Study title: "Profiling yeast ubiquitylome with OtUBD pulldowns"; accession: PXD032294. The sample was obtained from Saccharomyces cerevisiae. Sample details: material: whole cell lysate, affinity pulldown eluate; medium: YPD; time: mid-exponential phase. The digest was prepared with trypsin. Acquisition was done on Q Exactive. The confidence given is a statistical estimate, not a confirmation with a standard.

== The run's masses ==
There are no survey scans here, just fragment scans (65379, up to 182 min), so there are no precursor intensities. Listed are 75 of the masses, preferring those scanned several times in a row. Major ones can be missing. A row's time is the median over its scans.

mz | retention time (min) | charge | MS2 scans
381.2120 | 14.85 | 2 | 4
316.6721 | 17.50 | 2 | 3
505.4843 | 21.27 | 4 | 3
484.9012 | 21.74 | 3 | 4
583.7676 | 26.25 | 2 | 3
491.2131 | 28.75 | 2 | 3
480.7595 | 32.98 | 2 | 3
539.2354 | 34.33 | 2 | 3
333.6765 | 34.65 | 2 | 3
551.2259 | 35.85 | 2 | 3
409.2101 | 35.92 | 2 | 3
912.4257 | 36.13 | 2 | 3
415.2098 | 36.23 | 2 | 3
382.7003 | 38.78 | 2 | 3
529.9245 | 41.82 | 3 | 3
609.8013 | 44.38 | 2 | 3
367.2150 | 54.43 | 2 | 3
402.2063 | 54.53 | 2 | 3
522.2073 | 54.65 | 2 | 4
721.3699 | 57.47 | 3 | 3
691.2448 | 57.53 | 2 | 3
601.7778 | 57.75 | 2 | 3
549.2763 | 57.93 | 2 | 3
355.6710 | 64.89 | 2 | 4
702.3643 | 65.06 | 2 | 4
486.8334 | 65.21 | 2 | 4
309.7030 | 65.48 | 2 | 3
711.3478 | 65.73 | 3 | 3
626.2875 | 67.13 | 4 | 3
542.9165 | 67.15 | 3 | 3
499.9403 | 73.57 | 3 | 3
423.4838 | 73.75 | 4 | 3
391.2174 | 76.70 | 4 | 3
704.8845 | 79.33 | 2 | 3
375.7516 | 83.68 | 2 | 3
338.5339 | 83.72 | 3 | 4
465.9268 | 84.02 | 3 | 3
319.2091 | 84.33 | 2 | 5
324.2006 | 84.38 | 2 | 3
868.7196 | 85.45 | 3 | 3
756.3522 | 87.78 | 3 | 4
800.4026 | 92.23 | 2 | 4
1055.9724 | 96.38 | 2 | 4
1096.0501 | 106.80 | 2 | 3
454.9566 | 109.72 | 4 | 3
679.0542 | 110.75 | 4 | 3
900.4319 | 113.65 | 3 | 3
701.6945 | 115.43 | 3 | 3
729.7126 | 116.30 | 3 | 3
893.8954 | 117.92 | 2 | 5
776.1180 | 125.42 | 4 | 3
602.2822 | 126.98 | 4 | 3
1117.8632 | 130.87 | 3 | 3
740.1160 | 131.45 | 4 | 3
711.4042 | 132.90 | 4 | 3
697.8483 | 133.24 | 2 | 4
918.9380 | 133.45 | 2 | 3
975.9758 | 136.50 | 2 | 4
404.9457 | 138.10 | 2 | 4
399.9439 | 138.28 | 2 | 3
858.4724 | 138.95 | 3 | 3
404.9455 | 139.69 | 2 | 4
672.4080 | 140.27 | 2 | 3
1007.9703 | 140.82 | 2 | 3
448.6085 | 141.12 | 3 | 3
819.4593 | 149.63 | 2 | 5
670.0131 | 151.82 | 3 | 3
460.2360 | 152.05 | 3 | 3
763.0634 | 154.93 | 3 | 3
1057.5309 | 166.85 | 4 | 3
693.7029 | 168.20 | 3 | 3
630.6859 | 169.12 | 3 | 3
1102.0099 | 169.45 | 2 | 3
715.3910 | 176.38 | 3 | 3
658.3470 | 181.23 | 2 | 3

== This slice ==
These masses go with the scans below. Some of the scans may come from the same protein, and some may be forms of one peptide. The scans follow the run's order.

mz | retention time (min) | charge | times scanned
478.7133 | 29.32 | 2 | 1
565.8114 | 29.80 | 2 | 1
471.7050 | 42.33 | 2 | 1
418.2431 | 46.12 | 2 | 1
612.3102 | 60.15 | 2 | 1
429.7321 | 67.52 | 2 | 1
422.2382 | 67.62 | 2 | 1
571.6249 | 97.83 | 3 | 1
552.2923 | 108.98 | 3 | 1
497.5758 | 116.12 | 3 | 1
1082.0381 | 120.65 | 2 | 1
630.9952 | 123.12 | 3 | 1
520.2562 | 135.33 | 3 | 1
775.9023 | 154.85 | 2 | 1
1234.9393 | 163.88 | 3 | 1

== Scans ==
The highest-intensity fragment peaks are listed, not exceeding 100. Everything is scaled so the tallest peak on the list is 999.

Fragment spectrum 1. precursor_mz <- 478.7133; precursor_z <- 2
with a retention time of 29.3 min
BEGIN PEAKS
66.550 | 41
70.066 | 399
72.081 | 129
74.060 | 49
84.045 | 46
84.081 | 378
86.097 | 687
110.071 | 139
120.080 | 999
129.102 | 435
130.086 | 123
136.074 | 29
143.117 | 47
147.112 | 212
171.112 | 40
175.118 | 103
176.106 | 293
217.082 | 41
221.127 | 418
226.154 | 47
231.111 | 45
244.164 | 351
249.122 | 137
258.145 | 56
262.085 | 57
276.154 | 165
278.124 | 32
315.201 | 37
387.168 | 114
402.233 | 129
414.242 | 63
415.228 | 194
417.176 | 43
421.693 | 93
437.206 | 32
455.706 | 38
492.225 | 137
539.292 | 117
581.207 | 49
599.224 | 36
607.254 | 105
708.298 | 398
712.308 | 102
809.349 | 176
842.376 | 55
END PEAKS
Peptide call: FTTDSEEK - 0.99
From: 5'-3' exoribonuclease 1 (XRN1, P22147)
Fragment ions:
74.06 T immonium
84.05 E-H2O immonium
84.08 K-NH3 immonium
120.08 F immonium
129.10 y(1)-H2O
130.09 y(1)-NH3
147.11 y(1)
217.08 internal TD
221.13 a(2)
231.11 b(2)-H2O
249.12 b(2)
258.15 y(2)-H2O
276.15 y(2)
492.23 y(4)
607.25 y(5)
708.30 y(6)
809.35 y(7)

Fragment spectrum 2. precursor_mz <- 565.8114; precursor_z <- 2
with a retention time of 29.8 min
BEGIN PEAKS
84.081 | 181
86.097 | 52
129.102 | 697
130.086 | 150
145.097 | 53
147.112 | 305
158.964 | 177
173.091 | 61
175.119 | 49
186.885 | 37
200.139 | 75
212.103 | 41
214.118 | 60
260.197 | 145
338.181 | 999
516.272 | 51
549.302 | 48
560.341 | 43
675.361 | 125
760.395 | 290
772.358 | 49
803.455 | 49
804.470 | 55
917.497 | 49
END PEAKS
Peptide call: VNNKDNSVLK - 0.99
From: Importin subunit beta-3 (PSE1, P32337)
Fragment ions:
84.08 K-NH3 immonium
86.10 L/I immonium
129.10 y(1)-H2O
130.09 y(1)-NH3
147.11 y(1)
214.12 b(2)
260.20 y(2)
338.18 y(6)++
516.27 y(9)++
560.34 y(5)
675.36 y(6)
772.36 b(7)
803.46 y(7)
917.50 y(8)

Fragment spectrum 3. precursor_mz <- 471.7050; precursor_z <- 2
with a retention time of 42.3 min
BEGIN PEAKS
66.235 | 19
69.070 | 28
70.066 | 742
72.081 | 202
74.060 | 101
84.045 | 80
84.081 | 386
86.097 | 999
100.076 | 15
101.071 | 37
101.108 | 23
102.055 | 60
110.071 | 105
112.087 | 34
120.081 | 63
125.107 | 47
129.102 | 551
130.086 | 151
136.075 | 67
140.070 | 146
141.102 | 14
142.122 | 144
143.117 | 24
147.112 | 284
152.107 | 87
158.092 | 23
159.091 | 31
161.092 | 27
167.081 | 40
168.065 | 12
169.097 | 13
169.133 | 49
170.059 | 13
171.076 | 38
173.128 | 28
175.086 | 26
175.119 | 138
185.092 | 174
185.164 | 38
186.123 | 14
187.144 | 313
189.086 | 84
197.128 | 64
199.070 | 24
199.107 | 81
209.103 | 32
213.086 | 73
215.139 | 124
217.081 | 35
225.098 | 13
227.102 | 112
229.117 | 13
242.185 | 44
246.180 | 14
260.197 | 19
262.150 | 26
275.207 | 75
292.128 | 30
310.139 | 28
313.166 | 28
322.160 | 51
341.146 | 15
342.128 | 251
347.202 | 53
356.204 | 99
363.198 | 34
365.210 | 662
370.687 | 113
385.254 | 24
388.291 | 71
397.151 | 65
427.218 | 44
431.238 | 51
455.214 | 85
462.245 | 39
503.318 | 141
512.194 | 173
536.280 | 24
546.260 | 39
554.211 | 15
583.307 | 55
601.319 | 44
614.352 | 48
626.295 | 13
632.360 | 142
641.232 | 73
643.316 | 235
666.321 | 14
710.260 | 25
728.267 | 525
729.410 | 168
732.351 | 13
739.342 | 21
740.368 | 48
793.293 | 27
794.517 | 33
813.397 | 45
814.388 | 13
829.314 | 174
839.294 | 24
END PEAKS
Peptide call: LTSEC[Methylthio]TSR - 0.99
From: Importin subunit beta-3 (PSE1, P32337)
Fragment ions:
74.06 T immonium
84.05 E-H2O immonium
86.10 L/I immonium
102.06 E immonium
112.09 R-NH3 immonium
158.09 y(1)-NH3
175.12 y(1)
187.14 a(2)
197.13 b(2)-H2O
215.14 b(2)
262.15 y(2)
363.20 y(3)
512.19 y(4)
641.23 y(5)
710.26 y(6)-H2O
728.27 y(6)
829.31 y(7)

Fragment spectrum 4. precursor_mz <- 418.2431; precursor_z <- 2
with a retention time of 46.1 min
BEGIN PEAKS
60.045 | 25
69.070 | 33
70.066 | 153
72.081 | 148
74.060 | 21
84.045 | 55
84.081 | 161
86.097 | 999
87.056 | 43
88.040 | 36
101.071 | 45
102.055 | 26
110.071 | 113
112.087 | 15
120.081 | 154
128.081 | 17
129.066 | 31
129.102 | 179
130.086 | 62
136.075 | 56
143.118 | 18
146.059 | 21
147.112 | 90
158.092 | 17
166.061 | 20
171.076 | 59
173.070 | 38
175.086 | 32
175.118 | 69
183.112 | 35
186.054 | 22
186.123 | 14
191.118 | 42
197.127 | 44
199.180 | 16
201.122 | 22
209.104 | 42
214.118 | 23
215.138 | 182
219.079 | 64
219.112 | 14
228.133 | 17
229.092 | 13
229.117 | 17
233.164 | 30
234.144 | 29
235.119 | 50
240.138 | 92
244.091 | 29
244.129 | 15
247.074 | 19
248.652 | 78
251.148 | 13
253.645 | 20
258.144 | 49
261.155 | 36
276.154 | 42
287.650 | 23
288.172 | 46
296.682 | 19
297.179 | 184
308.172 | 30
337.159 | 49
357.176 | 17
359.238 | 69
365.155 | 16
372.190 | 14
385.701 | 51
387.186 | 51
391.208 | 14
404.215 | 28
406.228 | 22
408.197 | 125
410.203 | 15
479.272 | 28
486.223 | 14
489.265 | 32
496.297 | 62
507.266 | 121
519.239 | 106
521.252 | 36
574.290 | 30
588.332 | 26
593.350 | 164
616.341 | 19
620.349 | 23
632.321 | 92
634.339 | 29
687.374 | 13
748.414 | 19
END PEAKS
Peptide call: EIPHALR - 0.85; else another sequence or form - 0.15
From: Uncharacterized protein YMR160W (YMR160W, Q03823)
Fragment ions:
70.07 P immonium
84.05 E-H2O immonium
86.10 L/I immonium
102.06 a(1)
110.07 H immonium
112.09 R-NH3 immonium
158.09 y(1)-NH3
175.12 y(1)
209.10 internal HA
215.14 a(2)
235.12 internal PH
240.14 y(4)-NH3++
248.65 y(4)++
297.18 y(5)++
359.24 y(3)
479.27 y(4)-NH3
496.30 y(4)
593.35 y(5)
Apparently also in the isolation window: AQHAVILDQEK/3 at m/z 417.89, with y(1) 147.11, y(2) 276.15, b(3) 337.16, y(3) 404.22, b(4) 408.20, b(5) 507.27, y(4) 519.24, b(6) 620.35, y(5) 632.32

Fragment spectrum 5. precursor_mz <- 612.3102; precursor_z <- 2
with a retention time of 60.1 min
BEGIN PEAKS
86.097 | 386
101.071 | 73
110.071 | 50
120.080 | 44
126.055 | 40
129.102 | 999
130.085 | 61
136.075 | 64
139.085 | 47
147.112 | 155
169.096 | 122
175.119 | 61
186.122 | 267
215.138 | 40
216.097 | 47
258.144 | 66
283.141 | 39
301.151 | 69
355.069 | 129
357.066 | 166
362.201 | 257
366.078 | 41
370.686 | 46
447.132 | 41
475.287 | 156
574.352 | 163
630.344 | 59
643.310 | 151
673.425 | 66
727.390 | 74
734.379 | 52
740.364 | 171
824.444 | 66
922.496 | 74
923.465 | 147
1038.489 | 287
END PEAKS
Peptide call: GKDC[Methylthio]TVVISQK - 0.99
From: Proteasome subunit alpha type-1 (SCL1, P21243)
Fragment ions:
86.10 L/I immonium
101.07 Q immonium
129.10 y(1)-H2O
130.09 y(1)-NH3
147.11 y(1)
169.10 b(2)-NH3
186.12 b(2)
216.10 internal SQ
258.14 y(2)-NH3
283.14 b(3)-H2O
301.15 b(3)
362.20 y(3)
366.08 internal DC[Methylthio]T
475.29 y(4)
574.35 y(5)
673.43 y(6)
923.47 y(8)
1038.49 y(9)

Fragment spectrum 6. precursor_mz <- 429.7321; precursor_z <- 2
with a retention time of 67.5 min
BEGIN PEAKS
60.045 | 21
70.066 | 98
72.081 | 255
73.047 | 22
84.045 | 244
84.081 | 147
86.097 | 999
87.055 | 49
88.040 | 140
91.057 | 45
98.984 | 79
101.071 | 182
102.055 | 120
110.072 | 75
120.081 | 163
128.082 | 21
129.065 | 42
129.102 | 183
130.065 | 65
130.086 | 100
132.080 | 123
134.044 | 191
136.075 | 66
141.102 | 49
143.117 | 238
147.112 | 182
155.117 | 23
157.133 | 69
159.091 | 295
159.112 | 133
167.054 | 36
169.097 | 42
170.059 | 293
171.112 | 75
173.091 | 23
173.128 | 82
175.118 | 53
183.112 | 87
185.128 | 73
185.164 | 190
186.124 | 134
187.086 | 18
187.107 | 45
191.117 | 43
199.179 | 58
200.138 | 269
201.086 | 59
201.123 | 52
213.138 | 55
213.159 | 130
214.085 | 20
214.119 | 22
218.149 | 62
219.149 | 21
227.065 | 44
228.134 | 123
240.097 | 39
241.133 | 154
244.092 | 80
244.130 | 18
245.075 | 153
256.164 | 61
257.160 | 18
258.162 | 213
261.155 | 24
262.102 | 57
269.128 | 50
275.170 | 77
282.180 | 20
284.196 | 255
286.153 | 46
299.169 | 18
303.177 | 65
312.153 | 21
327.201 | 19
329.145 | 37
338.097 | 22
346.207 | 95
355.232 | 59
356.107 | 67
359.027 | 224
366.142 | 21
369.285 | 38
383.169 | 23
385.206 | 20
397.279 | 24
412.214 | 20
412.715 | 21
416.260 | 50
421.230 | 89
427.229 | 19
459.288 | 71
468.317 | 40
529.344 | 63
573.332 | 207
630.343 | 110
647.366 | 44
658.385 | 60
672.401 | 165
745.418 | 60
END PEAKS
Peptide call: LVAIAEQD - 0.98
From: Proteasome subunit alpha type-1 (SCL1, P21243)
Fragment ions:
72.08 V immonium
84.05 E-H2O immonium
86.10 L/I immonium
88.04 D immonium
101.07 Q immonium
102.06 E immonium
134.04 y(1)
185.16 a(2)
213.16 b(2)
244.09 y(2)-H2O
245.08 y(2)-NH3
256.16 internal AIA
262.10 y(2)
284.20 b(3)
329.15 internal AEQ
355.23 internal VAIA
369.29 a(4)
385.21 internal AIAE
397.28 b(4)
468.32 b(5)

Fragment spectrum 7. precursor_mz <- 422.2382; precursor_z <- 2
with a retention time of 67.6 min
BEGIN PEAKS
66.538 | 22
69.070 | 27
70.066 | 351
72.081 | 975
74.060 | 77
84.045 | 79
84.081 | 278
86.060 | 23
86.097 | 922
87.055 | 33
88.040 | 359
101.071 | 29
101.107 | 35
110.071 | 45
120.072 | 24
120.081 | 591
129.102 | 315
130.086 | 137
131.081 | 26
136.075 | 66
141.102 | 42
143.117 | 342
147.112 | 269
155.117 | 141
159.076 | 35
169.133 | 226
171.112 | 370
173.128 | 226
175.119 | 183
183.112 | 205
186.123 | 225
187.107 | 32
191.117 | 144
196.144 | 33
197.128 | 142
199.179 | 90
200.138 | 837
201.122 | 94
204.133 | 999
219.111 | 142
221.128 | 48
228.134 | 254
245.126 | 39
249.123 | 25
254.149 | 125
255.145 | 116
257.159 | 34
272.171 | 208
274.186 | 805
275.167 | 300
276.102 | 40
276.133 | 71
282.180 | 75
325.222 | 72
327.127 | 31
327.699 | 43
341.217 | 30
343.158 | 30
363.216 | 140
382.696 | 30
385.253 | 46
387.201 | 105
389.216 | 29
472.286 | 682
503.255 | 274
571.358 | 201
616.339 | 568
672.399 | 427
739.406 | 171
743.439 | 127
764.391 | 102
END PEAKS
Peptide call: NLINDVR - 0.98
From: Uncharacterized protein YMR160W (YMR160W, Q03823)
Fragment ions:
72.08 V immonium
86.10 L/I immonium
87.06 a(1)
88.04 D immonium
175.12 y(1)
200.14 a(2)
228.13 b(2)
257.16 y(2)-NH3
274.19 y(2)
341.22 b(3)
343.16 internal IND
389.22 y(3)
503.26 y(4)
616.34 y(5)

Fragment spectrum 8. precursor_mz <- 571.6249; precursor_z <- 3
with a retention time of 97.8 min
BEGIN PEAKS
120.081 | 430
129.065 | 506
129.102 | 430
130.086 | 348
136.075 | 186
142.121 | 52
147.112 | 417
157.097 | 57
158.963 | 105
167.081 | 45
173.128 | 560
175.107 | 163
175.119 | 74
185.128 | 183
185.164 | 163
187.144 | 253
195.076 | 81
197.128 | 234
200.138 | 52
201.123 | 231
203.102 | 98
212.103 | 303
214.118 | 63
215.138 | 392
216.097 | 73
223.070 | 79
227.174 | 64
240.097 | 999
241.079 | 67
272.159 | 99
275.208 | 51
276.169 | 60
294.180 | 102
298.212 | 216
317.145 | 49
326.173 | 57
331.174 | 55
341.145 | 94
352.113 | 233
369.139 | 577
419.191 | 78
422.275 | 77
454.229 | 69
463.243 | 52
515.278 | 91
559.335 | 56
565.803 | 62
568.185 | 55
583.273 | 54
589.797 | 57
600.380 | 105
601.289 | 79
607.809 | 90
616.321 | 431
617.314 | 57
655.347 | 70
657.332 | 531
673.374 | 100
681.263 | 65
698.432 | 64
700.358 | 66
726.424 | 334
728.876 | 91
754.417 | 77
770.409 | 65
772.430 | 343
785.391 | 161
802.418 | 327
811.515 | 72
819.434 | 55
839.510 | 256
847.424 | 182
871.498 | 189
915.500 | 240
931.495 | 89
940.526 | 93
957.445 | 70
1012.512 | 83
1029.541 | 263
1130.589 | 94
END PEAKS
Peptide call: [Gln->pyro-Glu]-QQEITTNLENHFKK - 0.99
From: Proteasome subunit alpha type-1 (SCL1, P21243)
Fragment ions:
120.08 F immonium
129.10 y(1)-H2O
130.09 y(1)-NH3
147.11 y(1)
175.11 internal TT-CO
187.14 internal IT-CO
197.13 internal IT-H2O
203.10 internal TT
212.10 a(2)
215.14 internal IT
216.10 internal TN
223.07 b(2)-NH3
240.10 b(2)
275.21 y(2)
276.17 internal FK
317.15 internal TTN
341.15 a(3)
352.11 b(3)-NH3
369.14 b(3)
422.28 y(3)
515.28 y(8)++
559.34 y(4)
565.80 y(9)++
583.27 b(5)
607.81 y(10)-NH3++
616.32 y(10)++
673.37 y(5)
728.88 y(12)-NH3++
785.39 y(6)-NH3
802.42 y(6)
915.50 y(7)
1012.51 y(8)-NH3
1029.54 y(8)
1130.59 y(9)

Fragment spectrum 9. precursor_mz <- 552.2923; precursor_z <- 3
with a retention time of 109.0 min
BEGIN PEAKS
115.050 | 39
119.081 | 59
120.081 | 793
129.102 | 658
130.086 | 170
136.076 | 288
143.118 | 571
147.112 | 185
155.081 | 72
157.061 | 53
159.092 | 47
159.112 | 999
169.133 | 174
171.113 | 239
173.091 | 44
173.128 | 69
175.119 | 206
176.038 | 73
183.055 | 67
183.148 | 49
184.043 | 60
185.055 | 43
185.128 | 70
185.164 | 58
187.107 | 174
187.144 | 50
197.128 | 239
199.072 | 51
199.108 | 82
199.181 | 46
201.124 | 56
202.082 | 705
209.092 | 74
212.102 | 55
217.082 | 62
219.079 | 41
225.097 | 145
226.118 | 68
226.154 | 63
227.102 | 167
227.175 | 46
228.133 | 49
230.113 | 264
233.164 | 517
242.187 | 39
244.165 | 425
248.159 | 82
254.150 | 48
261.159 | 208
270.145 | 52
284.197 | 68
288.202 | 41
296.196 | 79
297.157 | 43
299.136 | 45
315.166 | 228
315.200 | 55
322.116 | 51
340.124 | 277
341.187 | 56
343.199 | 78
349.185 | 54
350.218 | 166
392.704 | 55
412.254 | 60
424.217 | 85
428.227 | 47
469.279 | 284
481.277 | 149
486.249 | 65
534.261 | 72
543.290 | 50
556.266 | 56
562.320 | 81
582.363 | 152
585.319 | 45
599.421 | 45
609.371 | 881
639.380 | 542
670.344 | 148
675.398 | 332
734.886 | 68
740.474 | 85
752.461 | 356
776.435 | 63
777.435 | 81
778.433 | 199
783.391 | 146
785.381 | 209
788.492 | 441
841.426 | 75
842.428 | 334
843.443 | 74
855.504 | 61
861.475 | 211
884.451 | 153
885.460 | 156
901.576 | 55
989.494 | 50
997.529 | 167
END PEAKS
Peptide call: SVDDLKLVDELSHGK - 0.90
From: 1-(5-phosphoribosyl)-5-[(5-phosphoribosylamino)methylideneamino] imidazole-4-carboxamide isomerase (HIS6, P40545)
Fragment ions:
129.10 y(1)-H2O
130.09 y(1)-NH3
147.11 y(1)
159.11 a(2)
187.11 b(2)
341.19 y(3)
428.23 y(4)
670.34 y(6)
734.89 y(13)++
785.38 y(7)
884.45 y(8)
885.46 y(8) isotope
997.53 y(9)

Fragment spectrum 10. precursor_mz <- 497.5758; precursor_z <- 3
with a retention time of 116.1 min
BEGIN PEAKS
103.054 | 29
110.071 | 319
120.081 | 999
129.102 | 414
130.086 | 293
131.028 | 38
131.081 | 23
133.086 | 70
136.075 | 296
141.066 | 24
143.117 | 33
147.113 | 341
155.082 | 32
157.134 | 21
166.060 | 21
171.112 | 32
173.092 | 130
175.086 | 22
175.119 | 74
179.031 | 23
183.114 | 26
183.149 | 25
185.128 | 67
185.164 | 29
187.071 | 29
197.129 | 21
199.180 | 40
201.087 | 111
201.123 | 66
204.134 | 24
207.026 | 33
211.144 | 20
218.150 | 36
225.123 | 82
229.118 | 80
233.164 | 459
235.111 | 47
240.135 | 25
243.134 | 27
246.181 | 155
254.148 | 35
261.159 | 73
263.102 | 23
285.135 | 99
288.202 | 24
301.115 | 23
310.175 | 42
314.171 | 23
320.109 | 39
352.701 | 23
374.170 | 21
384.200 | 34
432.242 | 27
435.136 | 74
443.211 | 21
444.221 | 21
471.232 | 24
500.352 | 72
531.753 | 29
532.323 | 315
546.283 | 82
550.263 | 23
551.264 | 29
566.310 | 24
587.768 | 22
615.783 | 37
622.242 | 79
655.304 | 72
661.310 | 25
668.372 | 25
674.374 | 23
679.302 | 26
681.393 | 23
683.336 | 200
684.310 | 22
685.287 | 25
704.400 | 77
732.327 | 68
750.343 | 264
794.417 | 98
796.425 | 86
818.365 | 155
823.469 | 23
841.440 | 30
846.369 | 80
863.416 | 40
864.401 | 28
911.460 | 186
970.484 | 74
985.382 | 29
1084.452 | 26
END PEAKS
Peptide call: FIGC[Methylthio]IDLHNGEVK - 0.99
From: 1-(5-phosphoribosyl)-5-[(5-phosphoribosylamino)methylideneamino] imidazole-4-carboxamide isomerase (HIS6, P40545)
Fragment ions:
110.07 H immonium
120.08 F immonium
129.10 y(1)-H2O
130.09 y(1)-NH3
143.12 internal IG-CO
147.11 y(1)
171.11 internal IG
179.03 internal GC[Methylthio]-CO
187.07 internal GE
201.12 internal ID-CO
207.03 internal GC[Methylthio]
229.12 internal ID
233.16 a(2)
246.18 y(2)
261.16 b(2)
301.12 internal NGE
320.11 internal IGC[Methylthio]
432.24 y(4)
435.14 internal GC[Methylthio]ID
546.28 y(5)
615.78 y(11)++
683.34 y(6)
796.43 y(7)
911.46 y(8)

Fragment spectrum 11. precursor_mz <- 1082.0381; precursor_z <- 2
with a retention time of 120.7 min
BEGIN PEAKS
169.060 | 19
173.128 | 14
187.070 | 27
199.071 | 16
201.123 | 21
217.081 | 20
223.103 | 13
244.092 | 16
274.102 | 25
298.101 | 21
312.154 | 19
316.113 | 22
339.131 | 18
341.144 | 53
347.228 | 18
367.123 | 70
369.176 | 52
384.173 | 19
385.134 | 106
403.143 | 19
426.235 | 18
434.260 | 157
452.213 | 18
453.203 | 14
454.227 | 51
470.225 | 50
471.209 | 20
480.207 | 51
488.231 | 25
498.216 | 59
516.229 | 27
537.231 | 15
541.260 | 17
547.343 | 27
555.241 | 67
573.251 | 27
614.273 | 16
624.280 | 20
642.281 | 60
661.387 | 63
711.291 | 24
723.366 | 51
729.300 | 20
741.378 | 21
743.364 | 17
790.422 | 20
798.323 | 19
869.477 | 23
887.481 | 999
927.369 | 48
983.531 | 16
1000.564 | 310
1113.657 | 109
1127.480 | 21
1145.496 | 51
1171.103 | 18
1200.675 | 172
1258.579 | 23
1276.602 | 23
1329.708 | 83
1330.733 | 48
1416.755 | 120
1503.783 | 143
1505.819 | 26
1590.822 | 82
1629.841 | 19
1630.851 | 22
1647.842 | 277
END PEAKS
Peptide call: EGESLGSSSESLLPENISTVK - 0.99
From: Uncharacterized protein YMR160W (YMR160W, Q03823)
Fragment ions:
169.06 b(2)-H2O
173.13 internal SL-CO
187.07 b(2)
199.07 internal ES-H2O
201.12 internal SL
217.08 internal ES
244.09 internal EN
274.10 internal GES
298.10 b(3)-H2O
316.11 b(3)
341.14 internal PEN
347.23 y(3)
385.13 b(4)-H2O
403.14 b(4)
434.26 y(4)
454.23 internal LPEN
488.23 a(5)
498.22 b(5)-H2O
516.23 b(5)
541.26 internal PENIS
547.34 y(5)
555.24 b(6)-H2O
573.25 b(6)
661.39 y(6)
729.30 b(8)-H2O
790.42 y(7)
869.48 y(8)-H2O
887.48 y(8)
983.53 y(9)-NH3
1000.56 y(9)
1113.66 y(10)
1145.50 b(12)-H2O
1200.68 y(11)
1258.58 b(13)-H2O
1276.60 b(13)
1329.71 y(12)
1416.76 y(13)
1503.78 y(14)
1590.82 y(15)
1629.84 y(16)-H2O
1630.85 y(16)-H2O isotope
1647.84 y(16)

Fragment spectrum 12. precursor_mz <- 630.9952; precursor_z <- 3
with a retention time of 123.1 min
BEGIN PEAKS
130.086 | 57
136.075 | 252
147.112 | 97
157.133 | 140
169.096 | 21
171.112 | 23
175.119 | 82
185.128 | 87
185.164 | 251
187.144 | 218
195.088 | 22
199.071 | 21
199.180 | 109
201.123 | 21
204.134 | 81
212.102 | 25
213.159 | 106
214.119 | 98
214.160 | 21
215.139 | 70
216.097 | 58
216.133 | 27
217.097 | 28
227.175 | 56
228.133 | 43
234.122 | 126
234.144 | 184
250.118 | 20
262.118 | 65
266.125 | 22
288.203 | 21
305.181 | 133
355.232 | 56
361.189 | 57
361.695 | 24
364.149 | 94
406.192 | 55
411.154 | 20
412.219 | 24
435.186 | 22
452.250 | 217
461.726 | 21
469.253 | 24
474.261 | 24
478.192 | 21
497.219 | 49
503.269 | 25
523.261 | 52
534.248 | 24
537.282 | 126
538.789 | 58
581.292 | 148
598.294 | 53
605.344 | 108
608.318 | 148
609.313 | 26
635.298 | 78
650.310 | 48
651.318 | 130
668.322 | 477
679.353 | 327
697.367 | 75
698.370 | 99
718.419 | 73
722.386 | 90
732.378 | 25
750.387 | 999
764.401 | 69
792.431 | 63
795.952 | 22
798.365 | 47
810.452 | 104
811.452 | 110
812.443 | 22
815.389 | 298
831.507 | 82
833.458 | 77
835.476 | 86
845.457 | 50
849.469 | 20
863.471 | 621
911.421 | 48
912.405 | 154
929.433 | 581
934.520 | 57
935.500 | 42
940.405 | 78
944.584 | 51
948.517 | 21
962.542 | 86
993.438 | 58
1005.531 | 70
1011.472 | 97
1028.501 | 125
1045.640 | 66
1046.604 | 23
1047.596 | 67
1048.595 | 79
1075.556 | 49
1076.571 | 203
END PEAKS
Peptide call: VQTHAAAALVNFSEFASK - 0.99
From: Importin subunit beta-3 (PSE1, P32337)
Fragment ions:
130.09 y(1)-NH3
147.11 y(1)
157.13 internal AL-CO
185.13 internal AL
185.16 internal LV-CO
213.16 internal LV
214.12 internal VN
214.16 internal LV isotope
216.13 y(2)-H2O
228.13 b(2)
234.12 internal NF-CO
234.14 y(2)
262.12 internal NF
305.18 y(3)
355.23 internal AALV
361.19 internal VNF
364.15 internal FSE
435.19 internal SEFA
452.25 y(4)
478.19 internal NFSE
537.28 b(5)
538.79 b(11)++
581.29 y(5)
608.32 b(6)
650.31 y(6)-H2O
668.32 y(6)
679.35 b(7)
732.38 b(8)-H2O
750.39 b(8)
798.37 y(7)-NH3
815.39 y(7)
835.48 a(9)
845.46 b(9)-H2O
863.47 b(9)
911.42 y(8)-H2O
912.41 y(8)-NH3
929.43 y(8)
962.54 b(10)
1011.47 y(9)-NH3
1028.50 y(9)
1076.57 b(11)

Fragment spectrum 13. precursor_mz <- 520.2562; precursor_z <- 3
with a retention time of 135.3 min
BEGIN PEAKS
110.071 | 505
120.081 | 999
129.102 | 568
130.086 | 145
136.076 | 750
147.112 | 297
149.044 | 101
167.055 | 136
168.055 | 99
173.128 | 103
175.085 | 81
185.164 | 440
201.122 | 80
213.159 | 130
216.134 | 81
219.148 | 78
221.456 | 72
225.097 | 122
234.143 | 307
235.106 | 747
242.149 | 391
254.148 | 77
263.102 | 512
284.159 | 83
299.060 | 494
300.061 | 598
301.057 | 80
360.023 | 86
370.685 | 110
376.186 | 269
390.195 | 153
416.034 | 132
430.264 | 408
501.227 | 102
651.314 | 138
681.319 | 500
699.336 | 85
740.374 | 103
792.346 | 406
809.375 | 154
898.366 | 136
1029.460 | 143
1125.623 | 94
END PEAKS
Peptide call: DFLQFVQYQNEK - 0.99
From: Uncharacterized protein YMR160W (YMR160W, Q03823)
Fragment ions:
120.08 F immonium
129.10 y(1)-H2O
130.09 y(1)-NH3
136.08 Y immonium
147.11 y(1)
235.11 a(2)
242.15 internal LQ
263.10 b(2)
376.19 b(3)
390.20 y(3)
501.23 y(4)-NH3
651.31 b(5)
681.32 y(5)
792.35 y(6)-NH3
809.38 y(6)

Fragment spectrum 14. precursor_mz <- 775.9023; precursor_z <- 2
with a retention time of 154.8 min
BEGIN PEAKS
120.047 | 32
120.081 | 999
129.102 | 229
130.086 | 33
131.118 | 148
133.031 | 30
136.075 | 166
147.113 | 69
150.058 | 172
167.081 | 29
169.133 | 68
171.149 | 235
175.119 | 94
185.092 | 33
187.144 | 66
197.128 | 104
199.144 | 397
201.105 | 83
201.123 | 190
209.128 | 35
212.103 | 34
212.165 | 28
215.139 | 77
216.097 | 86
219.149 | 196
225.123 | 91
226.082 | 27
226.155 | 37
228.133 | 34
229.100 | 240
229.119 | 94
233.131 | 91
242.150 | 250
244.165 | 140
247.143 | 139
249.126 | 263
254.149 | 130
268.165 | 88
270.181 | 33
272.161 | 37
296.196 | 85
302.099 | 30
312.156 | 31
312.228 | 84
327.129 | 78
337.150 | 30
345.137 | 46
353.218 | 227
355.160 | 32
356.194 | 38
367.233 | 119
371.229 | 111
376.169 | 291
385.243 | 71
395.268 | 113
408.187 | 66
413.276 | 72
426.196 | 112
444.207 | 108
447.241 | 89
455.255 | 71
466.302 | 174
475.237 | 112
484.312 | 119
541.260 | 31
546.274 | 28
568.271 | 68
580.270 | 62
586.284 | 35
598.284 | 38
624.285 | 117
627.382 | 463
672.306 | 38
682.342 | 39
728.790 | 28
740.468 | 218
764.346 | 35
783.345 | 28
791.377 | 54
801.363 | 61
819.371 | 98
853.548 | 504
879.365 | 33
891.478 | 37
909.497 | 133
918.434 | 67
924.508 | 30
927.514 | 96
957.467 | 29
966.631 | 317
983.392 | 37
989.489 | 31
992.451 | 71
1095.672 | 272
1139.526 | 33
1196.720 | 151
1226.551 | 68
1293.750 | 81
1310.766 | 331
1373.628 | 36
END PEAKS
Peptide call: not identified
A peptide near this m/z would explain some peaks: VEM[Oxidation]IGDEYFSFLDNC[Methylthio]KEPK/3 at m/z 776.01, with y(1) 147.11, b(2) 229.12, y(2) 244.17, y(6) 764.35, y(7) 879.37, y(8) 992.45, y(9) 1139.53, y(10) 1226.55, y(11) 1373.63

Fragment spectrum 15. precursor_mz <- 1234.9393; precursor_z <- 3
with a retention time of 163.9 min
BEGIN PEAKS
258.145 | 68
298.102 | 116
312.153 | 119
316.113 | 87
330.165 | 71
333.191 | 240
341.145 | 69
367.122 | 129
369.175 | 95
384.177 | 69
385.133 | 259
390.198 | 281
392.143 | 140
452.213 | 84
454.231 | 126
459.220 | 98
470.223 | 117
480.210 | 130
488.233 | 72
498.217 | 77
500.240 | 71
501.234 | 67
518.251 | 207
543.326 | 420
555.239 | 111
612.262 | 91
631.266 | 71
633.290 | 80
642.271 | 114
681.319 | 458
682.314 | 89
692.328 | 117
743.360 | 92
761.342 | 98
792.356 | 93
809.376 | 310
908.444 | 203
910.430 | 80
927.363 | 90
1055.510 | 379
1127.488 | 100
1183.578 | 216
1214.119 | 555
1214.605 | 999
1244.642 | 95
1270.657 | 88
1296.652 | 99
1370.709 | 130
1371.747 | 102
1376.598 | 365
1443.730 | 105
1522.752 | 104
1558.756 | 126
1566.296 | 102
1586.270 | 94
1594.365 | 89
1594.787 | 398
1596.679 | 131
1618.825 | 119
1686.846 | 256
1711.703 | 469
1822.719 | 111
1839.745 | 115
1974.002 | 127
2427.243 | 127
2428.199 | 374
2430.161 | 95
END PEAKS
Against scan 11, this peptide measures about 1539.73 Da heavier. The peaks in common include scan 11's b(3). Moved by the same mass: that scan's y(4) to 1974.00 (y(16) here), y(8) to 2427.24 (y(20) here).
Peptide call: EGESLGSSSESLLPENISTVKDFLQFVQYQNEK - 0.99
From: Uncharacterized protein YMR160W (YMR160W, Q03823)
Fragment ions:
258.15 y(2)-H2O
298.10 b(3)-H2O
312.15 internal ESL-H2O
316.11 b(3)
330.17 internal ESL
341.15 internal PEN
385.13 b(4)-H2O
390.20 y(3)
454.23 internal LPEN
498.22 b(5)-H2O
500.24 y(4)-H2O
501.23 y(4)-NH3
518.25 y(4)
555.24 b(6)-H2O
642.27 b(7)-H2O
681.32 y(5)
792.36 y(6)-NH3
809.38 y(6)
908.44 y(7)
1055.51 y(8)
1183.58 y(9)
1214.12 y(20)++
1270.66 y(21)++
1296.65 y(10)
1370.71 y(23)++
1443.73 y(11)
1558.76 y(12)
1686.85 y(13)
1974.00 y(16)
2427.24 y(20)

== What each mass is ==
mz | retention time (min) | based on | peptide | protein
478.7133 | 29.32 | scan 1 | FTTDSEEK | XRN1
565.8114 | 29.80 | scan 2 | VNNKDNSVLK | PSE1
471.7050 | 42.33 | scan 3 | LTSEC[Methylthio]TSR | PSE1
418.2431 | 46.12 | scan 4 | EIPHALR | YMR160W
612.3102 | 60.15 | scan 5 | GKDC[Methylthio]TVVISQK | SCL1
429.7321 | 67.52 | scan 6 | LVAIAEQD | SCL1
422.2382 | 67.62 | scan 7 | NLINDVR | YMR160W
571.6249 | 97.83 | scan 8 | [Gln->pyro-Glu]-QQEITTNLENHFKK | SCL1
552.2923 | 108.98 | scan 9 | SVDDLKLVDELSHGK | HIS6
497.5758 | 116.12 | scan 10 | FIGC[Methylthio]IDLHNGEVK | HIS6
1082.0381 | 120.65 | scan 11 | EGESLGSSSESLLPENISTVK | YMR160W
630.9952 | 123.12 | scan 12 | VQTHAAAALVNFSEFASK | PSE1
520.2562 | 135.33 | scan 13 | DFLQFVQYQNEK | YMR160W
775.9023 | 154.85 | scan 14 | not assigned | -
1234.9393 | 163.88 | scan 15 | EGESLGSSSESLLPENISTVKDFLQFVQYQNEK | YMR160W

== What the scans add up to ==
- Scans 2, 3 and 12: 3 peptides of Importin subunit beta-3 (PSE1, P32337). These scans cover residues 459-484 and 545-554 of its 1089 residues.
- Scans 4, 7, 11, 13 and 15: 5 peptides of Uncharacterized protein YMR160W (YMR160W, Q03823). These scans cover residues 625-657, 736-742 and 808-814 of its 816 residues.
- Scans 5, 6 and 8: 3 peptides of Proteasome subunit alpha type-1 (SCL1, P21243). These scans cover residues 47-57, 175-188 and 245-252 of its 252 residues.
- Scans 9 and 10: 2 peptides of 1-(5-phosphoribosyl)-5-[(5-phosphoribosylamino)methylideneamino] imidazole-4-carboxamide isomerase (HIS6, P40545). These scans cover residues 4-16 and 217-231 of its 261 residues.